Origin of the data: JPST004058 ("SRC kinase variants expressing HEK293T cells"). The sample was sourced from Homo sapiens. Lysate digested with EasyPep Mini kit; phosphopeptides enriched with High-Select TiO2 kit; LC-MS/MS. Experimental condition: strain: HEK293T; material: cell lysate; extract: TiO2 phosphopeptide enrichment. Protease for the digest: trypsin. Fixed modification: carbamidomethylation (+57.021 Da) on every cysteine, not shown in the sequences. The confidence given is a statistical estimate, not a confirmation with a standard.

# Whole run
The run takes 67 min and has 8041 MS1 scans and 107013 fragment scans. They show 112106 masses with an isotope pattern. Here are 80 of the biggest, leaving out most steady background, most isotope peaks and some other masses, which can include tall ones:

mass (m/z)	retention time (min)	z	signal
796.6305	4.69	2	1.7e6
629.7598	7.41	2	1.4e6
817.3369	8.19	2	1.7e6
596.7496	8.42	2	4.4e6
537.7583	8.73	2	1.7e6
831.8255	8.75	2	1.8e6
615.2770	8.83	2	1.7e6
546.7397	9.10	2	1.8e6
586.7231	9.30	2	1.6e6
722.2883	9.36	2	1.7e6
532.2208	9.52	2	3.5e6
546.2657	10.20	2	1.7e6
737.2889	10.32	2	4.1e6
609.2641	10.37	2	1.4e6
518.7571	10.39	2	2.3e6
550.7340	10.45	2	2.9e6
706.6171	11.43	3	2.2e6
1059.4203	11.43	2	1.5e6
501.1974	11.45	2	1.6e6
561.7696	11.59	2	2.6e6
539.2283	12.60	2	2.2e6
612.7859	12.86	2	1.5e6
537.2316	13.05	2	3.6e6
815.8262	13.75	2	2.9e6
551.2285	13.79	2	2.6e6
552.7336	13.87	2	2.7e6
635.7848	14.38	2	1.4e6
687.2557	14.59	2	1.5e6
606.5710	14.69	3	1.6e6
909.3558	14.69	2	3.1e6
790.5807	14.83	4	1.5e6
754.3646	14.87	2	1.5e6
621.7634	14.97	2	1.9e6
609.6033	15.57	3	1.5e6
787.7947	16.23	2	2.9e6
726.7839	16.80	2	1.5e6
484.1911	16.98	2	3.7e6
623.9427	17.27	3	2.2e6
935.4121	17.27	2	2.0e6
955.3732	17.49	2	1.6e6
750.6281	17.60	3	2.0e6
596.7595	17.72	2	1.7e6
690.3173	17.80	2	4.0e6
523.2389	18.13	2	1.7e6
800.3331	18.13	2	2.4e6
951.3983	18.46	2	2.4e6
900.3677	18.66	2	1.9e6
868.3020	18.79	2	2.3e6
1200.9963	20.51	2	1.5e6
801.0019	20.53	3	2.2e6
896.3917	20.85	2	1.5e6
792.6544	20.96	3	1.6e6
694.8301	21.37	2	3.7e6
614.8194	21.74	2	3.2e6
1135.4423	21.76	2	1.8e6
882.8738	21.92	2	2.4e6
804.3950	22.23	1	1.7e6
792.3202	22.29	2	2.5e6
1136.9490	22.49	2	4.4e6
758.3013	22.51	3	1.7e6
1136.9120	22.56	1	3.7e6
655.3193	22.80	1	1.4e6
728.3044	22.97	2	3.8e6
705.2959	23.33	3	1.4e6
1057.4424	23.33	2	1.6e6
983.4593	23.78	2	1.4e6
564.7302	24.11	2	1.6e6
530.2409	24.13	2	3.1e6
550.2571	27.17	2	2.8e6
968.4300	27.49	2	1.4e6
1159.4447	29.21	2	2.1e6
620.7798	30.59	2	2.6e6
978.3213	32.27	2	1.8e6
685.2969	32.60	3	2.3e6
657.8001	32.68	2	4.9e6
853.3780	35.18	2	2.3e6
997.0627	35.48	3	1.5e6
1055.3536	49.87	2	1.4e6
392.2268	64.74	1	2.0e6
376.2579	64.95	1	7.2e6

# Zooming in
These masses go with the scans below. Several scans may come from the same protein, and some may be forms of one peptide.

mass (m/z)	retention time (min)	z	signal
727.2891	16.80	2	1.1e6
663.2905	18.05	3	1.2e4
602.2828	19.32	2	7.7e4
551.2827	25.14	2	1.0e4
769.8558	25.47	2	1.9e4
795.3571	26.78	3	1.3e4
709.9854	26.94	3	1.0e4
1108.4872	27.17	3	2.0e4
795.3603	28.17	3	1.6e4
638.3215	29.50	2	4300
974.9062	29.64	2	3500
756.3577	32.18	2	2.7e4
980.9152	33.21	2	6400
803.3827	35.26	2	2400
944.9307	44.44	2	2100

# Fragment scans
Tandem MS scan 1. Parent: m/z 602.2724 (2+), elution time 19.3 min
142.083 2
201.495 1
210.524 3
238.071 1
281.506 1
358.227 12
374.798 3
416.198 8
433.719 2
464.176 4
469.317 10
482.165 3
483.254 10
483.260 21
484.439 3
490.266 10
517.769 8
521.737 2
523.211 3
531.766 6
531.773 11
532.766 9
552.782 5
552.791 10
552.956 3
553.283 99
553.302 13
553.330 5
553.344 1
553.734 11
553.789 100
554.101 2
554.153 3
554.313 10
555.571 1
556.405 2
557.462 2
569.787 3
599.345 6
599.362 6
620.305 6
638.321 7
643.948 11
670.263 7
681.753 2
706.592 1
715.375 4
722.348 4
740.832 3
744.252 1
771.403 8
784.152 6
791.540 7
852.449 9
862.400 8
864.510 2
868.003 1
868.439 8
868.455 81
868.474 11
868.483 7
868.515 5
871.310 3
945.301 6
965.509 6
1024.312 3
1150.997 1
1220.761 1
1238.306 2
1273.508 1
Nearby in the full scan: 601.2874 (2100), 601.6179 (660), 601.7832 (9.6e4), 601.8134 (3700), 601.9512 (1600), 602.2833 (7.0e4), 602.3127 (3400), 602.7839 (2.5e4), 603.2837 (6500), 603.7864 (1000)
Assigned peaks: 483.254 = y9^2 | 517.769 = y10-H3PO4^2 | 553.283 = precursor-H3PO4^2 | 620.305 = b7-H3PO4 | 771.403 = y7 | 862.400 = b9-H3PO4 | 868.455 = y8 | 965.509 = y9
Interpretation: AS(+79.97)PPGDLQNPK - 0.99

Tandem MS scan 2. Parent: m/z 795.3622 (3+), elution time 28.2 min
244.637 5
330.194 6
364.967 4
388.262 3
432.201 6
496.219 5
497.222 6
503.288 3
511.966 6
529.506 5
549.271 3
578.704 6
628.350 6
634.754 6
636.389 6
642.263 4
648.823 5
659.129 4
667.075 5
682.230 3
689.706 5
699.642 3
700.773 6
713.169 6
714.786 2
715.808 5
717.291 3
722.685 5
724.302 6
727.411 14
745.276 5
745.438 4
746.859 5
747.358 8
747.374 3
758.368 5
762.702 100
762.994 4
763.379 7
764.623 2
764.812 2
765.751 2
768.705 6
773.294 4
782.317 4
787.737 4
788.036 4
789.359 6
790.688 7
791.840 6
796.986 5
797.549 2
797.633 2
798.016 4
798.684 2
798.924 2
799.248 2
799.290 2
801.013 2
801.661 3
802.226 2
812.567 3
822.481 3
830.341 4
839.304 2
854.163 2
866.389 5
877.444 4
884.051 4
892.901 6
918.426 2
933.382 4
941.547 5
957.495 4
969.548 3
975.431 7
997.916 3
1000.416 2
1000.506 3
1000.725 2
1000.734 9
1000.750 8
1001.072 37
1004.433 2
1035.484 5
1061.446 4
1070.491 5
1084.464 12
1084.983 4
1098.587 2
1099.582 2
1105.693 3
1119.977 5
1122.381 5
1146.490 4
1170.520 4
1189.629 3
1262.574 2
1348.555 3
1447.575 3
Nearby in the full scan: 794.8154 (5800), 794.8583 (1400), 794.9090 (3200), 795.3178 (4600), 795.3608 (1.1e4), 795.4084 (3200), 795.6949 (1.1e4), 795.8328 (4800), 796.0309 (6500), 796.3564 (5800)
Assigned peaks: 496.219 = y8^2 | 503.288 = y4 | 628.350 = b5 | 634.754 = y10-H2O^2 | 727.411 = b6 | 747.358 = y6 | 762.702 = precursor-H3PO4^3 | 789.359 = precursor-H2O^3 | 822.481 = b7-H2O | 941.547 = a8 | 969.548 = b8 | 1070.491 = b18-H3PO4^2 | 1098.587 = b9 | 1099.582 = b9 isotope
Interpretation: RTIQEVLEEQS(+79.97)EDEDREAK - 0.90

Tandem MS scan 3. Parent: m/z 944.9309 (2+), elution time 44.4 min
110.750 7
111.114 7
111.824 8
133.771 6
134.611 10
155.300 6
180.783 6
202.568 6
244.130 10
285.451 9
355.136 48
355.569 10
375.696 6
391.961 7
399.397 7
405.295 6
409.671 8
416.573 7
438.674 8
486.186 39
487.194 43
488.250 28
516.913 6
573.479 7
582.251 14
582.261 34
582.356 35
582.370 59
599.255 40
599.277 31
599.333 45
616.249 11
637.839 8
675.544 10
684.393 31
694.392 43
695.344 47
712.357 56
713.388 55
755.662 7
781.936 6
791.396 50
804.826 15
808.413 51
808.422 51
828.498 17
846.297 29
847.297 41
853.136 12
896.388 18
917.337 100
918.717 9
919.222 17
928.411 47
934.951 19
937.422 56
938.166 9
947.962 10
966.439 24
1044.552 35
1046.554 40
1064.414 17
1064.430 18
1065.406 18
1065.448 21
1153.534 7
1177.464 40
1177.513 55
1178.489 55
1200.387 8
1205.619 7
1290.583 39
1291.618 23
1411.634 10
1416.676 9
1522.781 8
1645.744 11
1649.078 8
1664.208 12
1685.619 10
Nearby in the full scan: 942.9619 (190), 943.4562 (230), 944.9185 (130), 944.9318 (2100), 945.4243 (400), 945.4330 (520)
Assigned peaks: 486.186 = b4 | 582.251 = b5-NH3 | 599.277 = b5 | 616.249 = y4 | 695.344 = b6-NH3 | 712.357 = b6 | 808.422 = b7-NH3 | 846.297 = y6 | 917.337 = y7 | 1064.414 = y8 | 1177.513 = y9 | 1290.583 = y10 | 1645.744 = y13
Interpretation: NENQLIIFADDTY(+79.97)PR - 0.98

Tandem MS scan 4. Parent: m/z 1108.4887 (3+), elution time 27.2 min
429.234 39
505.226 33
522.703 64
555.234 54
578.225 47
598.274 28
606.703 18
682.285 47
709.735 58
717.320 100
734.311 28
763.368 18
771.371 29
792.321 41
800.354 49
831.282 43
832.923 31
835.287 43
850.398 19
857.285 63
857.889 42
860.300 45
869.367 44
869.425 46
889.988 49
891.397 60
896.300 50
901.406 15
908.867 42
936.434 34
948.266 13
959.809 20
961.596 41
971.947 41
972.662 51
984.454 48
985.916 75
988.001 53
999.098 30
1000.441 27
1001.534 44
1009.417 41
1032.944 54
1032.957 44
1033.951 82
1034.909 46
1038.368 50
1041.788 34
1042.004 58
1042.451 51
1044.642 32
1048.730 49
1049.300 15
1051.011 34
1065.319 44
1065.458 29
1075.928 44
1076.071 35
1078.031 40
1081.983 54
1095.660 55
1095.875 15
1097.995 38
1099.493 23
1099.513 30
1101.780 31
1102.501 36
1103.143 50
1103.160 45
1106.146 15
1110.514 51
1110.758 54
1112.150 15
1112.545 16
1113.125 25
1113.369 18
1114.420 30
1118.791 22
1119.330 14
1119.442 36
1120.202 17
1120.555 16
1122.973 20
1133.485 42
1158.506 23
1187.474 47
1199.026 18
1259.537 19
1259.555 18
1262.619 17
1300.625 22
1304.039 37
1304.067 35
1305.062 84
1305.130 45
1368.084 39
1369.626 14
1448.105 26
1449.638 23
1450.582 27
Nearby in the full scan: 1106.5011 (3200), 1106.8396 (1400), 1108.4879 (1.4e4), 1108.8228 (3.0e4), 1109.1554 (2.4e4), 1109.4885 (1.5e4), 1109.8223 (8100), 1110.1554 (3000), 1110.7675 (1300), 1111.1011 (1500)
Assigned peaks: 429.234 = b4 | 505.226 = y4 | 717.320 = b6 | 734.311 = y13^2 | 1000.441 = b9 | 1032.944 = y20^2 | 1158.506 = b11 | 1259.555 = b12 | 1300.625 = y12 | 1304.067 = y26^2 | 1368.084 = y27^2 | 1369.626 = y13-H3PO4 | 1448.105 = y28^2 | 1450.582 = y13-NH3
Interpretation: SIVECQPDASATPGVGTADS(+79.97)PAAPTDSRDDQK - 0.55 or SIVECQPDASATPGVGTADSPAAPTDS(+79.97)RDDQK - 0.20 or SIVECQPDASATPGVGTADSPAAPT(+79.97)DSRDDQK - 0.15

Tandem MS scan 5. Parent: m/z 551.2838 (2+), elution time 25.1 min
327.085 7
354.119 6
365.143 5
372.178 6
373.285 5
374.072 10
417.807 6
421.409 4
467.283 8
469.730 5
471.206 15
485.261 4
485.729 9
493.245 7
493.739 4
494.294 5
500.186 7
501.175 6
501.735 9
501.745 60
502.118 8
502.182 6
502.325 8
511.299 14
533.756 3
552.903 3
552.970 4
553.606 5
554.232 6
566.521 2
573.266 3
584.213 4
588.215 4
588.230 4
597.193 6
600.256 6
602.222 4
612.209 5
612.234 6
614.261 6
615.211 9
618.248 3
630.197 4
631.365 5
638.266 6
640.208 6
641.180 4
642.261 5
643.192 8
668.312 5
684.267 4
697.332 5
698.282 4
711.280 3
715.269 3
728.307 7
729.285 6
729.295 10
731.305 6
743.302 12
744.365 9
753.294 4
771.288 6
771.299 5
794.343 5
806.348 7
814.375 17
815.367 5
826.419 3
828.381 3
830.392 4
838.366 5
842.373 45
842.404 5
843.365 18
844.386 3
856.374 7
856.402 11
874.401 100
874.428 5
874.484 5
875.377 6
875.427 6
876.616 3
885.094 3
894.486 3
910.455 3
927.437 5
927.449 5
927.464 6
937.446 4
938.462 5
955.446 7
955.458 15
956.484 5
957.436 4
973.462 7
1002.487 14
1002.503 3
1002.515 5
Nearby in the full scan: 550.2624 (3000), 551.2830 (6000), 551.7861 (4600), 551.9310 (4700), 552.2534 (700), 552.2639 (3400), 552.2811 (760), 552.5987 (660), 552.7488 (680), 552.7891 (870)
Assigned peaks: 365.143 = b5^2 | 372.178 = internal EEL | 373.285 = y3 | 471.206 = b3 | 485.261 = internal EELL | 493.245 = y7-NH3^2 | 501.175 = internal KY(+79.97)E | 501.745 = y7^2 | 502.325 = y4 | 615.211 = internal Y(+79.97)EEL | 631.365 = y5 | 711.280 = b5-H2O | 729.285 = b5 | 814.375 = a6 | 842.373 = b6 | 856.374 = y6-H2O | 874.401 = y6 | 927.464 = a7 | 937.446 = b7-H2O | 955.458 = b7 | 1002.487 = y7
Interpretation: VKY(+79.97)EELLK - 0.99

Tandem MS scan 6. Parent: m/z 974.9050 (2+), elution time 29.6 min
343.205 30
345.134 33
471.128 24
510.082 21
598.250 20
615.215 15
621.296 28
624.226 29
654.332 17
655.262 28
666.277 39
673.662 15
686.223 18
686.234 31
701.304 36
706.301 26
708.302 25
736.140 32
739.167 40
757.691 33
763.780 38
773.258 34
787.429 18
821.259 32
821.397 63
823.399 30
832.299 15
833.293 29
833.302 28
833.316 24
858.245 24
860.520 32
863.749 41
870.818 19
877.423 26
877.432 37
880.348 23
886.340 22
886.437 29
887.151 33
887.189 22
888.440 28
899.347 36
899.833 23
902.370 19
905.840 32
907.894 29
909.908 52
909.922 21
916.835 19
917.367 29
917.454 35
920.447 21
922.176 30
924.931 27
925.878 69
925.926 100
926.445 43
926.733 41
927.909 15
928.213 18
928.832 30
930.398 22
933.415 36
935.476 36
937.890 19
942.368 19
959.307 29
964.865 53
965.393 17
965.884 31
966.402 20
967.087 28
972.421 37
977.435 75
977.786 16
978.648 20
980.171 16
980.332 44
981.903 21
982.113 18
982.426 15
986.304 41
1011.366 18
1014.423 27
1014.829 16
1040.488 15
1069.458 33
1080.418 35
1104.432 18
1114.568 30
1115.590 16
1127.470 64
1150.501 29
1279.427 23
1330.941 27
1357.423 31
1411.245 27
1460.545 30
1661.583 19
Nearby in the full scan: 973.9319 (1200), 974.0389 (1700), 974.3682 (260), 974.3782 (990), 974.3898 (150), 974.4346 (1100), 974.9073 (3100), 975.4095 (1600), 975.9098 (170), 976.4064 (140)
Assigned peaks: 343.205 = b3 | 787.429 = y6 | 880.348 = b8 | 925.926 = precursor-H3PO4^2 | 965.884 = precursor-H2O^2 | 966.402 = precursor-NH3^2 | 1069.458 = y8 | 1661.583 = b14
Interpretation: RSVSGS(+79.97)PES(+79.97)DELQELR - 0.60 or RSVS(+79.97)GSPES(+79.97)DELQELR - 0.15 or RS(+79.97)VSGSPES(+79.97)DELQELR - 0.10

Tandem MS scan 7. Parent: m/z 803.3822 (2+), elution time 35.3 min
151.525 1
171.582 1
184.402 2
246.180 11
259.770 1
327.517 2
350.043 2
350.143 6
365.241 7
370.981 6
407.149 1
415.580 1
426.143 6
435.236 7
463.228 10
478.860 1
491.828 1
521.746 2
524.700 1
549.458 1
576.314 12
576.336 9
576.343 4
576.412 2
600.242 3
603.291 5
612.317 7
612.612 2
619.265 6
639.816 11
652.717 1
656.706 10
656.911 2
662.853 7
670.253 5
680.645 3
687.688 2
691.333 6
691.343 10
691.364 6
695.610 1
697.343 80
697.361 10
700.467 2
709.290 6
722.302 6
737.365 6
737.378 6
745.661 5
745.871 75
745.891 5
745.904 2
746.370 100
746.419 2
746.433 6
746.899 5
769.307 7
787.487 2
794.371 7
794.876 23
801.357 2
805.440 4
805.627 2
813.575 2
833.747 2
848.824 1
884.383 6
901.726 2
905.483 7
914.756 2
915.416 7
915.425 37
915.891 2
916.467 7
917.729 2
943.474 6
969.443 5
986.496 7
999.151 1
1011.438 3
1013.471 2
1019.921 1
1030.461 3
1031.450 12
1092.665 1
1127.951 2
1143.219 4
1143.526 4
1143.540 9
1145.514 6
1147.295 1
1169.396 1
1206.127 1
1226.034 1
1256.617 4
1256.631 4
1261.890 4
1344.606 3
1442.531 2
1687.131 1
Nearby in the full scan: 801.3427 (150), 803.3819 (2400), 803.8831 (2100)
Assigned peaks: 246.180 = y2 | 350.143 = b3 | 435.236 = a4 | 463.228 = b4 | 576.314 = b5 | 600.242 = y4-H2O | 670.253 = internal PTVEY(+79.97) | 691.343 = b6 | 697.343 = y11^2 | 737.365 = y12-NH3^2 | 745.871 = y12^2 | 746.370 = y12^2 isotope | 794.371 = precursor-H2O^2 | 794.876 = precursor-NH3^2 | 801.357 = y6-NH3 | 915.425 = y7 | 1030.461 = y8 | 1143.540 = y9 | 1256.617 = y10
Interpretation: DPHLLDPTVEY(+79.97)VK - 0.99

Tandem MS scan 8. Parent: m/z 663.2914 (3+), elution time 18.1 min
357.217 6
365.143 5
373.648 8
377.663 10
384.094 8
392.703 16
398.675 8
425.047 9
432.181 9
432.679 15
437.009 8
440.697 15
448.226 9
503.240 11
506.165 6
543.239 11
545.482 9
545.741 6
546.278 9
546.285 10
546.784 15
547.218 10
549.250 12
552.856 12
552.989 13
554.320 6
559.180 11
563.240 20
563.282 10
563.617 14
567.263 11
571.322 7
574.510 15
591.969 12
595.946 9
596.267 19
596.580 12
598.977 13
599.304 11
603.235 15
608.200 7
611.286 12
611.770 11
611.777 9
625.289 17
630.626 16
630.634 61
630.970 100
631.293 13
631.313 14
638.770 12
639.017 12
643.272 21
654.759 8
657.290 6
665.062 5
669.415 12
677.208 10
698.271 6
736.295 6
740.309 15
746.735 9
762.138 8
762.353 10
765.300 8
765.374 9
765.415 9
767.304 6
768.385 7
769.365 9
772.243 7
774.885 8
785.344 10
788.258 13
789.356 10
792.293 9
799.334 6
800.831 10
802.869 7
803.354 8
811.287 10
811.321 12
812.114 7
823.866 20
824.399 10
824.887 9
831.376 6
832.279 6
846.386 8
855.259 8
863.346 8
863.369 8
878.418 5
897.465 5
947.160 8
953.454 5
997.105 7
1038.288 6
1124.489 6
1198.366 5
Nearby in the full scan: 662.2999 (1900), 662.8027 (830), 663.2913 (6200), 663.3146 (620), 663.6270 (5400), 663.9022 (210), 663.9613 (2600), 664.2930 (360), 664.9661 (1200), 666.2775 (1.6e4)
Assigned peaks: 448.226 = y7^2 | 546.285 = y9^2 | 547.218 = b9^2 | 549.250 = y4-H2O | 567.263 = y4 | 630.634 = precursor-H3PO4^3 | 630.970 = precursor-H3PO4^3 isotope | 654.759 = b11^2 | 657.290 = precursor-H2O^3 | 669.415 = y6-H3PO4 | 789.356 = b13^2 | 799.334 = b7-H3PO4 | 823.866 = b14-H3PO4^2 | 878.418 = y7-NH3
Interpretation: SDQRENS(+79.97)PVQSIRS(+79.97)PK - 0.65 or S(+79.97)DQRENSPVQSIRS(+79.97)PK - 0.25

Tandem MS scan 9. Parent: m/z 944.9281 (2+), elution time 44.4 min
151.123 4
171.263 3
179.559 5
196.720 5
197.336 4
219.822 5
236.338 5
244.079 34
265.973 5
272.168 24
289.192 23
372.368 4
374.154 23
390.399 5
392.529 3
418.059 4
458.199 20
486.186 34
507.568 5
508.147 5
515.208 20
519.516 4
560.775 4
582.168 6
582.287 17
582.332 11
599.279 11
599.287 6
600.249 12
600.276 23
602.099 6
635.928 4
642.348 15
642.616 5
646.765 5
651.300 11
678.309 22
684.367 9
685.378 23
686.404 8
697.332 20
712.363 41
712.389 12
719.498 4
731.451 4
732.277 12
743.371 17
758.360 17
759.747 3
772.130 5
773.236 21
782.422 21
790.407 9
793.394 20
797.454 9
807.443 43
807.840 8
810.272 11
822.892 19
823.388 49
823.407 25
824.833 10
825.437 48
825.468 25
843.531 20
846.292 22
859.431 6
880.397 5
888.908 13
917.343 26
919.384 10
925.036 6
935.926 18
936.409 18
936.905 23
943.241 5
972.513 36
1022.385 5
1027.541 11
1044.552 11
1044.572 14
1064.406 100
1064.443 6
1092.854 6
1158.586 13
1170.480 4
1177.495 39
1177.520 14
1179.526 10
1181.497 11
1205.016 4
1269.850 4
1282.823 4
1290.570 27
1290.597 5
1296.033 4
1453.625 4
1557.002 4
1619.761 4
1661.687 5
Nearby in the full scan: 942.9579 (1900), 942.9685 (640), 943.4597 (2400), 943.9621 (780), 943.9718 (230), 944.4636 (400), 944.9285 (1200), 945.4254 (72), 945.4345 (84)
Same precursor as scan 3 and at about the same time. Recurring here: that scan's b4, b5, b6, y6, y7, y8, y9 and y10.
Assigned peaks: 272.168 = y2 | 458.199 = a4 | 486.186 = b4 | 515.208 = y3 | 599.279 = b5 | 684.367 = a6 | 712.363 = b6 | 797.454 = a7 | 807.443 = b7-H2O | 823.388 = y13^2 | 825.437 = b7 | 846.292 = y6 | 917.343 = y7 | 935.926 = precursor-H2O^2 | 936.409 = precursor-NH3^2 | 936.905 = precursor-NH3^2 isotope | 972.513 = b8 | 1064.406 = y8 | 1158.586 = b10 | 1177.495 = y9 | 1290.570 = y10
Interpretation: NENQLIIFADDTY(+79.97)PR - 0.99

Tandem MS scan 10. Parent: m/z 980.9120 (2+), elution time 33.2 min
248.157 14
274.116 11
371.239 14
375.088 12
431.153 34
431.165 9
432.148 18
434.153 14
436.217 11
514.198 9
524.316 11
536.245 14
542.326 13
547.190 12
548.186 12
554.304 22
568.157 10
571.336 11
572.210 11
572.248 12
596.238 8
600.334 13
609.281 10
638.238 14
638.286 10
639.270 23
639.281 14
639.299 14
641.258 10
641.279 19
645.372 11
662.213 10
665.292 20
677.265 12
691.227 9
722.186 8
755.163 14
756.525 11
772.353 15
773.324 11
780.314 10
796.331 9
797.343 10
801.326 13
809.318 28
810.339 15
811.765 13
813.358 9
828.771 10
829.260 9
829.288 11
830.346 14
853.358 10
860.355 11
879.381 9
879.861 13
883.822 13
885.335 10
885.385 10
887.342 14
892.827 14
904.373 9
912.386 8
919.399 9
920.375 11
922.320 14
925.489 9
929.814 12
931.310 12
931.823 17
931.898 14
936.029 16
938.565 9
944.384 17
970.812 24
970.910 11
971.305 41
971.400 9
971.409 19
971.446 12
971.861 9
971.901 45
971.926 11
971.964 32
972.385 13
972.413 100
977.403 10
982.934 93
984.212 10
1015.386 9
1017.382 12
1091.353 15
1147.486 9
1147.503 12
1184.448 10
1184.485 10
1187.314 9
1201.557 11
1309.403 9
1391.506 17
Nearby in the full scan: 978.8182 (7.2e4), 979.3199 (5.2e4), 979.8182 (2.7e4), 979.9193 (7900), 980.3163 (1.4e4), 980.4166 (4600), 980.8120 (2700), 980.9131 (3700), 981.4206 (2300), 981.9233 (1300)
Assigned peaks: no ion series assigned
Interpretation: no confident match

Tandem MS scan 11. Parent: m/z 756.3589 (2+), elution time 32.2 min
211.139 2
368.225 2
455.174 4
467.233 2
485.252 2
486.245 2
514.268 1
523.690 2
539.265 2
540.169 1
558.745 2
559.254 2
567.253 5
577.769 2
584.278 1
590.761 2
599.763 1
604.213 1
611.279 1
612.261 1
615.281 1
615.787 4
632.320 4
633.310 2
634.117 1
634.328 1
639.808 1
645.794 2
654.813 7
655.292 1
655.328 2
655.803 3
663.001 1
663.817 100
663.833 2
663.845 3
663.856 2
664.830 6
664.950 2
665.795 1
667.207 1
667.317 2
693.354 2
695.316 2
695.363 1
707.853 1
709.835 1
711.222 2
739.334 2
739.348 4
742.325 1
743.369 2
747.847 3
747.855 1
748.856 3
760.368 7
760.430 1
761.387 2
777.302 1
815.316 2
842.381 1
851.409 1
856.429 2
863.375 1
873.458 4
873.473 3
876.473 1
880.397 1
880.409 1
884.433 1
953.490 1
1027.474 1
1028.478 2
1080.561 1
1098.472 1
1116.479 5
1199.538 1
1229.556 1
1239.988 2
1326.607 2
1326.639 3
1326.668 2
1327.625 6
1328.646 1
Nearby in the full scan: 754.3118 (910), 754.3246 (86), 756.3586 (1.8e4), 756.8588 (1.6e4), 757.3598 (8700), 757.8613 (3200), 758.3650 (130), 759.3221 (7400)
Assigned peaks: 467.233 = y4-H2O | 485.252 = y4 | 558.745 = y8^2 | 615.281 = y9^2 | 632.320 = y5 | 654.813 = y10-H2O^2 | 655.292 = y10-NH3^2 | 663.817 = y10^2 | 695.316 = internal PIY(+79.97)IQ | 747.847 = precursor-NH3^2 | 760.368 = y6 | 842.381 = internal PIY(+79.97)IQF | 856.429 = y7-NH3 | 863.375 = b7-NH3 | 873.458 = y7 | 880.397 = b7 | 1027.474 = b8 | 1028.478 = b8 isotope | 1098.472 = y8-H2O | 1116.479 = y8 | 1229.556 = y9 | 1326.639 = y10
Interpretation: GQPIY(+79.97)IQFSNHK - 0.99

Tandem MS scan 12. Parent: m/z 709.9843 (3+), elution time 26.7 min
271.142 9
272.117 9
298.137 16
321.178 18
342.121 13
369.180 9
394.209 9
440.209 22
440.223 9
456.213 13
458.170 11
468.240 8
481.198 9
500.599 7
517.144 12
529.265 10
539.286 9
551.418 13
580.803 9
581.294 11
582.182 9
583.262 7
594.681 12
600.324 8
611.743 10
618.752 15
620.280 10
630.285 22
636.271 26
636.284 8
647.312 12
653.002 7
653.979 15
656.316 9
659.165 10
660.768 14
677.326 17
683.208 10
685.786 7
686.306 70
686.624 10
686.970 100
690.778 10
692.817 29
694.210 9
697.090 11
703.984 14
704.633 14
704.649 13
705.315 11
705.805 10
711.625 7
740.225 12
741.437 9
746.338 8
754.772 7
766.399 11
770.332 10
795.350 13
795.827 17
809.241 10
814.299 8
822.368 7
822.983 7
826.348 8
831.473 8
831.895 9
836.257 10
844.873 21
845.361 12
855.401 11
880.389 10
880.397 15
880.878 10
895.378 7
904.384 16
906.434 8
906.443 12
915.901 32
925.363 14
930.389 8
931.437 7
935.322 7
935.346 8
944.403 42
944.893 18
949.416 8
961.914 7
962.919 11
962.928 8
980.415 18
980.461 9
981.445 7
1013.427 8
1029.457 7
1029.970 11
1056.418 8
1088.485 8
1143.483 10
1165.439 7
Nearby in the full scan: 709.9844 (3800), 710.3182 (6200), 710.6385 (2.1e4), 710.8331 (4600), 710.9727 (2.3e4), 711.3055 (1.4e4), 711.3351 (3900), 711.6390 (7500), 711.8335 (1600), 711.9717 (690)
Assigned peaks: 298.137 = b3 | 321.178 = y3 | 369.180 = b4 | 440.209 = b5 | 539.286 = b6 | 580.803 = y11-H2O^2 | 581.294 = y11-NH3^2 | 611.743 = b12^2 | 620.280 = b13-H3PO4^2 | 647.312 = y12^2 | 677.326 = precursor-H3PO4^3 | 686.306 = y19^3 | 703.984 = precursor-H2O^3 | 746.338 = y14-H3PO4^2 | 844.873 = y15^2 | 855.401 = b17-H3PO4^2 | 880.389 = y16^2 | 895.378 = b17-H2O^2 | 904.384 = b17^2 | 906.443 = y8 | 915.901 = y17^2 | 931.437 = y18-H3PO4^2 | 980.415 = y18^2
Interpretation: APEAAVS(+79.97)EDGKSDDELLSSK - 0.55 or APEAAVSEDGKS(+79.97)DDELLSSK - 0.35

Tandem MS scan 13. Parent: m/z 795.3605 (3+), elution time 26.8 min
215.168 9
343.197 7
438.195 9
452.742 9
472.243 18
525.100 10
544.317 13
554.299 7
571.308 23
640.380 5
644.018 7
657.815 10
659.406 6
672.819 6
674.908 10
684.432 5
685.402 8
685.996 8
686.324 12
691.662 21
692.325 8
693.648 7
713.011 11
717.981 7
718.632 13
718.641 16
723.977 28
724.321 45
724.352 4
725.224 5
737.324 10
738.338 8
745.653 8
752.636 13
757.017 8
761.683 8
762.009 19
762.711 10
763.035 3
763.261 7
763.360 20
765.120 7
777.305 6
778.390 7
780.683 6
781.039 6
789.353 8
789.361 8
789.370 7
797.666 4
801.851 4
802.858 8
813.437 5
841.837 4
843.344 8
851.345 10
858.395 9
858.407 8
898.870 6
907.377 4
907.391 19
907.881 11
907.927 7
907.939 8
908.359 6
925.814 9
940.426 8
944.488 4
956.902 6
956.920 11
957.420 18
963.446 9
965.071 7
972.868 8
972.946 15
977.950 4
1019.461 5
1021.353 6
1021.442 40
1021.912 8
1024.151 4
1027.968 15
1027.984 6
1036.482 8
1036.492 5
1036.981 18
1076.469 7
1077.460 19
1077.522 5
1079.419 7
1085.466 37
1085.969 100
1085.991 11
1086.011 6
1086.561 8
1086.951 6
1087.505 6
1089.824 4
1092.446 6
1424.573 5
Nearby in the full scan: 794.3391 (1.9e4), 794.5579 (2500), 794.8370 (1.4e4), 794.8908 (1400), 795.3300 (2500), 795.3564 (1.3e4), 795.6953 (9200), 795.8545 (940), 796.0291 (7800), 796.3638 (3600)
Assigned peaks: 343.197 = b3 | 472.243 = b4 | 571.308 = b5 | 659.406 = y5 | 672.819 = y11-H3PO4^2 | 737.324 = y12-H3PO4^2 | 761.683 = y18^3 | 762.711 = precursor-H3PO4^3 | 777.305 = y12-H2O^2 | 789.353 = precursor-H2O^3 | 801.851 = y13-H3PO4^2 | 813.437 = b7 | 841.837 = y13-H2O^2 | 858.395 = y14-H3PO4^2 | 898.870 = y14-NH3^2 | 907.377 = y14^2 | 907.927 = y15-H3PO4^2 | 956.920 = y15^2 | 957.420 = y15^2 isotope | 1021.442 = y16^2 | 1036.482 = y17-H3PO4^2 | 1036.981 = y17-H3PO4^2 isotope | 1076.469 = y17-H2O^2 | 1085.466 = y17^2 | 1424.573 = y11-H2O
Interpretation: TIQEVLEEQS(+79.97)EDEDREAKR - 0.90

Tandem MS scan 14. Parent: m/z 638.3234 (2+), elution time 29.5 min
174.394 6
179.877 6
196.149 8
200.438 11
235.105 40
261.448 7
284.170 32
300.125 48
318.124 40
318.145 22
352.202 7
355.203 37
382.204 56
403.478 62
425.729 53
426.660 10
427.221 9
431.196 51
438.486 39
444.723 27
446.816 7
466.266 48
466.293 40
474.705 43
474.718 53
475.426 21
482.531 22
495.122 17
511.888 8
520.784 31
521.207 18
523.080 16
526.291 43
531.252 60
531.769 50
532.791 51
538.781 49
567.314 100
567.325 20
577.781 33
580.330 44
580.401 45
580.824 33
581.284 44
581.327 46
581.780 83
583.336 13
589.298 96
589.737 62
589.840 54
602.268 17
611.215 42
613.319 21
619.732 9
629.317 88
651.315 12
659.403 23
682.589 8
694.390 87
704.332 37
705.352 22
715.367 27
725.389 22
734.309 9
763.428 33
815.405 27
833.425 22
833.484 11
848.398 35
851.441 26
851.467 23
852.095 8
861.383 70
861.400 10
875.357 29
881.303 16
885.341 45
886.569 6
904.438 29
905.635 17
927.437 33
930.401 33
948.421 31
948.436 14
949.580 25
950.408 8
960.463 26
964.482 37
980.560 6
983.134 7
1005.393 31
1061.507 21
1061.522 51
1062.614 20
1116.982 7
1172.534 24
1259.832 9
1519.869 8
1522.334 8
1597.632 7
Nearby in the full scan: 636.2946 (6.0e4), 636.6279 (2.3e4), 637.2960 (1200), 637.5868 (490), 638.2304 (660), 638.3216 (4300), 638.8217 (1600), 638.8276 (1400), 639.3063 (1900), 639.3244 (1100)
Assigned peaks: 284.170 = y2 | 355.203 = y3 | 382.204 = y7-H3PO4^2 | 425.729 = y8-H3PO4^2 | 431.196 = y7^2 | 474.718 = y8^2 | 531.252 = y9^2 | 532.791 = y10-H3PO4^2 | 581.327 = b6-H3PO4 | 581.780 = y10^2 | 629.317 = precursor-H2O^2 | 694.390 = y6 | 861.383 = y7 | 930.401 = y8-H2O | 948.421 = y8 | 1061.507 = y9
Interpretation: LTISS(+79.97)PLEAHK - 0.95

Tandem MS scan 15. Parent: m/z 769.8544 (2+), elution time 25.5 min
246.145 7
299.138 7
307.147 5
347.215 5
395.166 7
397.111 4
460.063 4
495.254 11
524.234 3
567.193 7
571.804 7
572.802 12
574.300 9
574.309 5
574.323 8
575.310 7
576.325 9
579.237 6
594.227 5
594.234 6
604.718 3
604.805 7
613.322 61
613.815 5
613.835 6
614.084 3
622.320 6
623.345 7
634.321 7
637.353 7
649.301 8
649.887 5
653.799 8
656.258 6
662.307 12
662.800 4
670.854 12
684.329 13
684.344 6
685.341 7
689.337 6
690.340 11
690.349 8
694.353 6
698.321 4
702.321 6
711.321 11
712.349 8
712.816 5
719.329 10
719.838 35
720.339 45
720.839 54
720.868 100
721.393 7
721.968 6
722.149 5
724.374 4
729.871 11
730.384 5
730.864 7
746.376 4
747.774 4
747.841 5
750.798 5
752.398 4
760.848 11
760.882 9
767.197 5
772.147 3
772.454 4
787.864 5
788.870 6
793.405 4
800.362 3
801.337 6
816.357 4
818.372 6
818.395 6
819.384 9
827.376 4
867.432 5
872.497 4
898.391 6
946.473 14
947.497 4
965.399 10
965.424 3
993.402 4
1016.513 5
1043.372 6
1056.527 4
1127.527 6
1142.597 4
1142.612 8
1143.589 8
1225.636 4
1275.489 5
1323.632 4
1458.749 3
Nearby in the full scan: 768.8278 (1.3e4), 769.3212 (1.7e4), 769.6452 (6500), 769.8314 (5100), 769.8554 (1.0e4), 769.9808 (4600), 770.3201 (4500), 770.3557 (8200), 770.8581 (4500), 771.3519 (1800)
Assigned peaks: 299.138 = b3-H3PO4 | 397.111 = b3 | 495.254 = b5-H3PO4 | 571.804 = y9^2 | 574.309 = y4 | 613.322 = y10-H3PO4^2 | 623.345 = b6-H3PO4 | 653.799 = y10-NH3^2 | 662.307 = y10^2 | 689.337 = y5 | 719.329 = y11^2 | 720.868 = precursor-H3PO4^2 | 752.398 = b7-H3PO4 | 760.848 = precursor-H2O^2 | 800.362 = y6-H2O | 818.372 = y6 | 946.473 = y7 | 965.399 = b8 | 1142.597 = y9 | 1225.636 = y10-H3PO4
Interpretation: TNT(+79.97)PVKEDWNVR - 0.99

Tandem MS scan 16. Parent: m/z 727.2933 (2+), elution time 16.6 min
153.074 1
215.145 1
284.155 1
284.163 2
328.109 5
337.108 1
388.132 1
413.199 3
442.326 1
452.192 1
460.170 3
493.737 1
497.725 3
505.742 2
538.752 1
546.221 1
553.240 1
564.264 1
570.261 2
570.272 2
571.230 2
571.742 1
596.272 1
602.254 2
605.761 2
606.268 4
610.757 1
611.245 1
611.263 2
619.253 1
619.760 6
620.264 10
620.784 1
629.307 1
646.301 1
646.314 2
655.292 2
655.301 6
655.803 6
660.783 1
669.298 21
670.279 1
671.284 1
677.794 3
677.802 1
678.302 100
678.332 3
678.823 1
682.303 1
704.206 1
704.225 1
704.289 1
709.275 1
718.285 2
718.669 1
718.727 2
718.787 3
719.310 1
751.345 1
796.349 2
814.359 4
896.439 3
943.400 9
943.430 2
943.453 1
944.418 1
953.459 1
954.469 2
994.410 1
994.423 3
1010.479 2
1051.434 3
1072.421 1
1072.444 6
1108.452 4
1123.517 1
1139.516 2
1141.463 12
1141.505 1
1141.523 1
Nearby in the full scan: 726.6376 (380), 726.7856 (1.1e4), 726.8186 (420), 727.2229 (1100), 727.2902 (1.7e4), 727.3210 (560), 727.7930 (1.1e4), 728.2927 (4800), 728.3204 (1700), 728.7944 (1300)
Assigned peaks: no ion series assigned
Interpretation: no confident match

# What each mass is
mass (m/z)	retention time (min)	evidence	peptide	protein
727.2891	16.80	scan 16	unknown	-
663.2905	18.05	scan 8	SDQRENS(+79.97)PVQSIRS(+79.97)PK (site uncertain)	TICRR
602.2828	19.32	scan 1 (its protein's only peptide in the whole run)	AS(+79.97)PPGDLQNPK	DFFA (rests on one peptide)
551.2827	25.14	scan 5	VKY(+79.97)EELLK	CDR2
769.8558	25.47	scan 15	TNT(+79.97)PVKEDWNVR	GTF2I
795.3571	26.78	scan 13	TIQEVLEEQS(+79.97)EDEDREAKR	LIG1
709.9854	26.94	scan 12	APEAAVS(+79.97)EDGKSDDELLSSK (site uncertain)	NAV1
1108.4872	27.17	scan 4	SIVECQPDASATPGVGTADS(+79.97)PAAPTDSRDDQK (site uncertain)	TICRR
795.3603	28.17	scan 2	RTIQEVLEEQS(+79.97)EDEDREAK	LIG1
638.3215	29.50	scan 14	LTISS(+79.97)PLEAHK	SF3B3
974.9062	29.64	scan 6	RSVSGS(+79.97)PES(+79.97)DELQELR (site uncertain)	TICRR
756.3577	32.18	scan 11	GQPIY(+79.97)IQFSNHK	PTBP1
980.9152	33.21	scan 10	unknown	-
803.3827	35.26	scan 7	DPHLLDPTVEY(+79.97)VK	BCAR3
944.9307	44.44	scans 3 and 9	NENQLIIFADDTY(+79.97)PR	SF3B3

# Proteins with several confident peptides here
- Scans 2 and 13: 2 peptides of DNA ligase 1 (LIG1, P18858). These scans cover residues 131-150 of its 919 residues.
- Scans 3, 9 and 14: 2 peptides of Splicing factor 3B subunit 3 (SF3B3, Q15393). These scans cover residues 152-162 and 1017-1031 of its 1217 residues.
- Scans 4, 6 and 8: 3 peptides of Treslin (TICRR, Q7Z2Z1). These scans cover residues 833-848, 1051-1066 and 1394-1425 of its 1910 residues.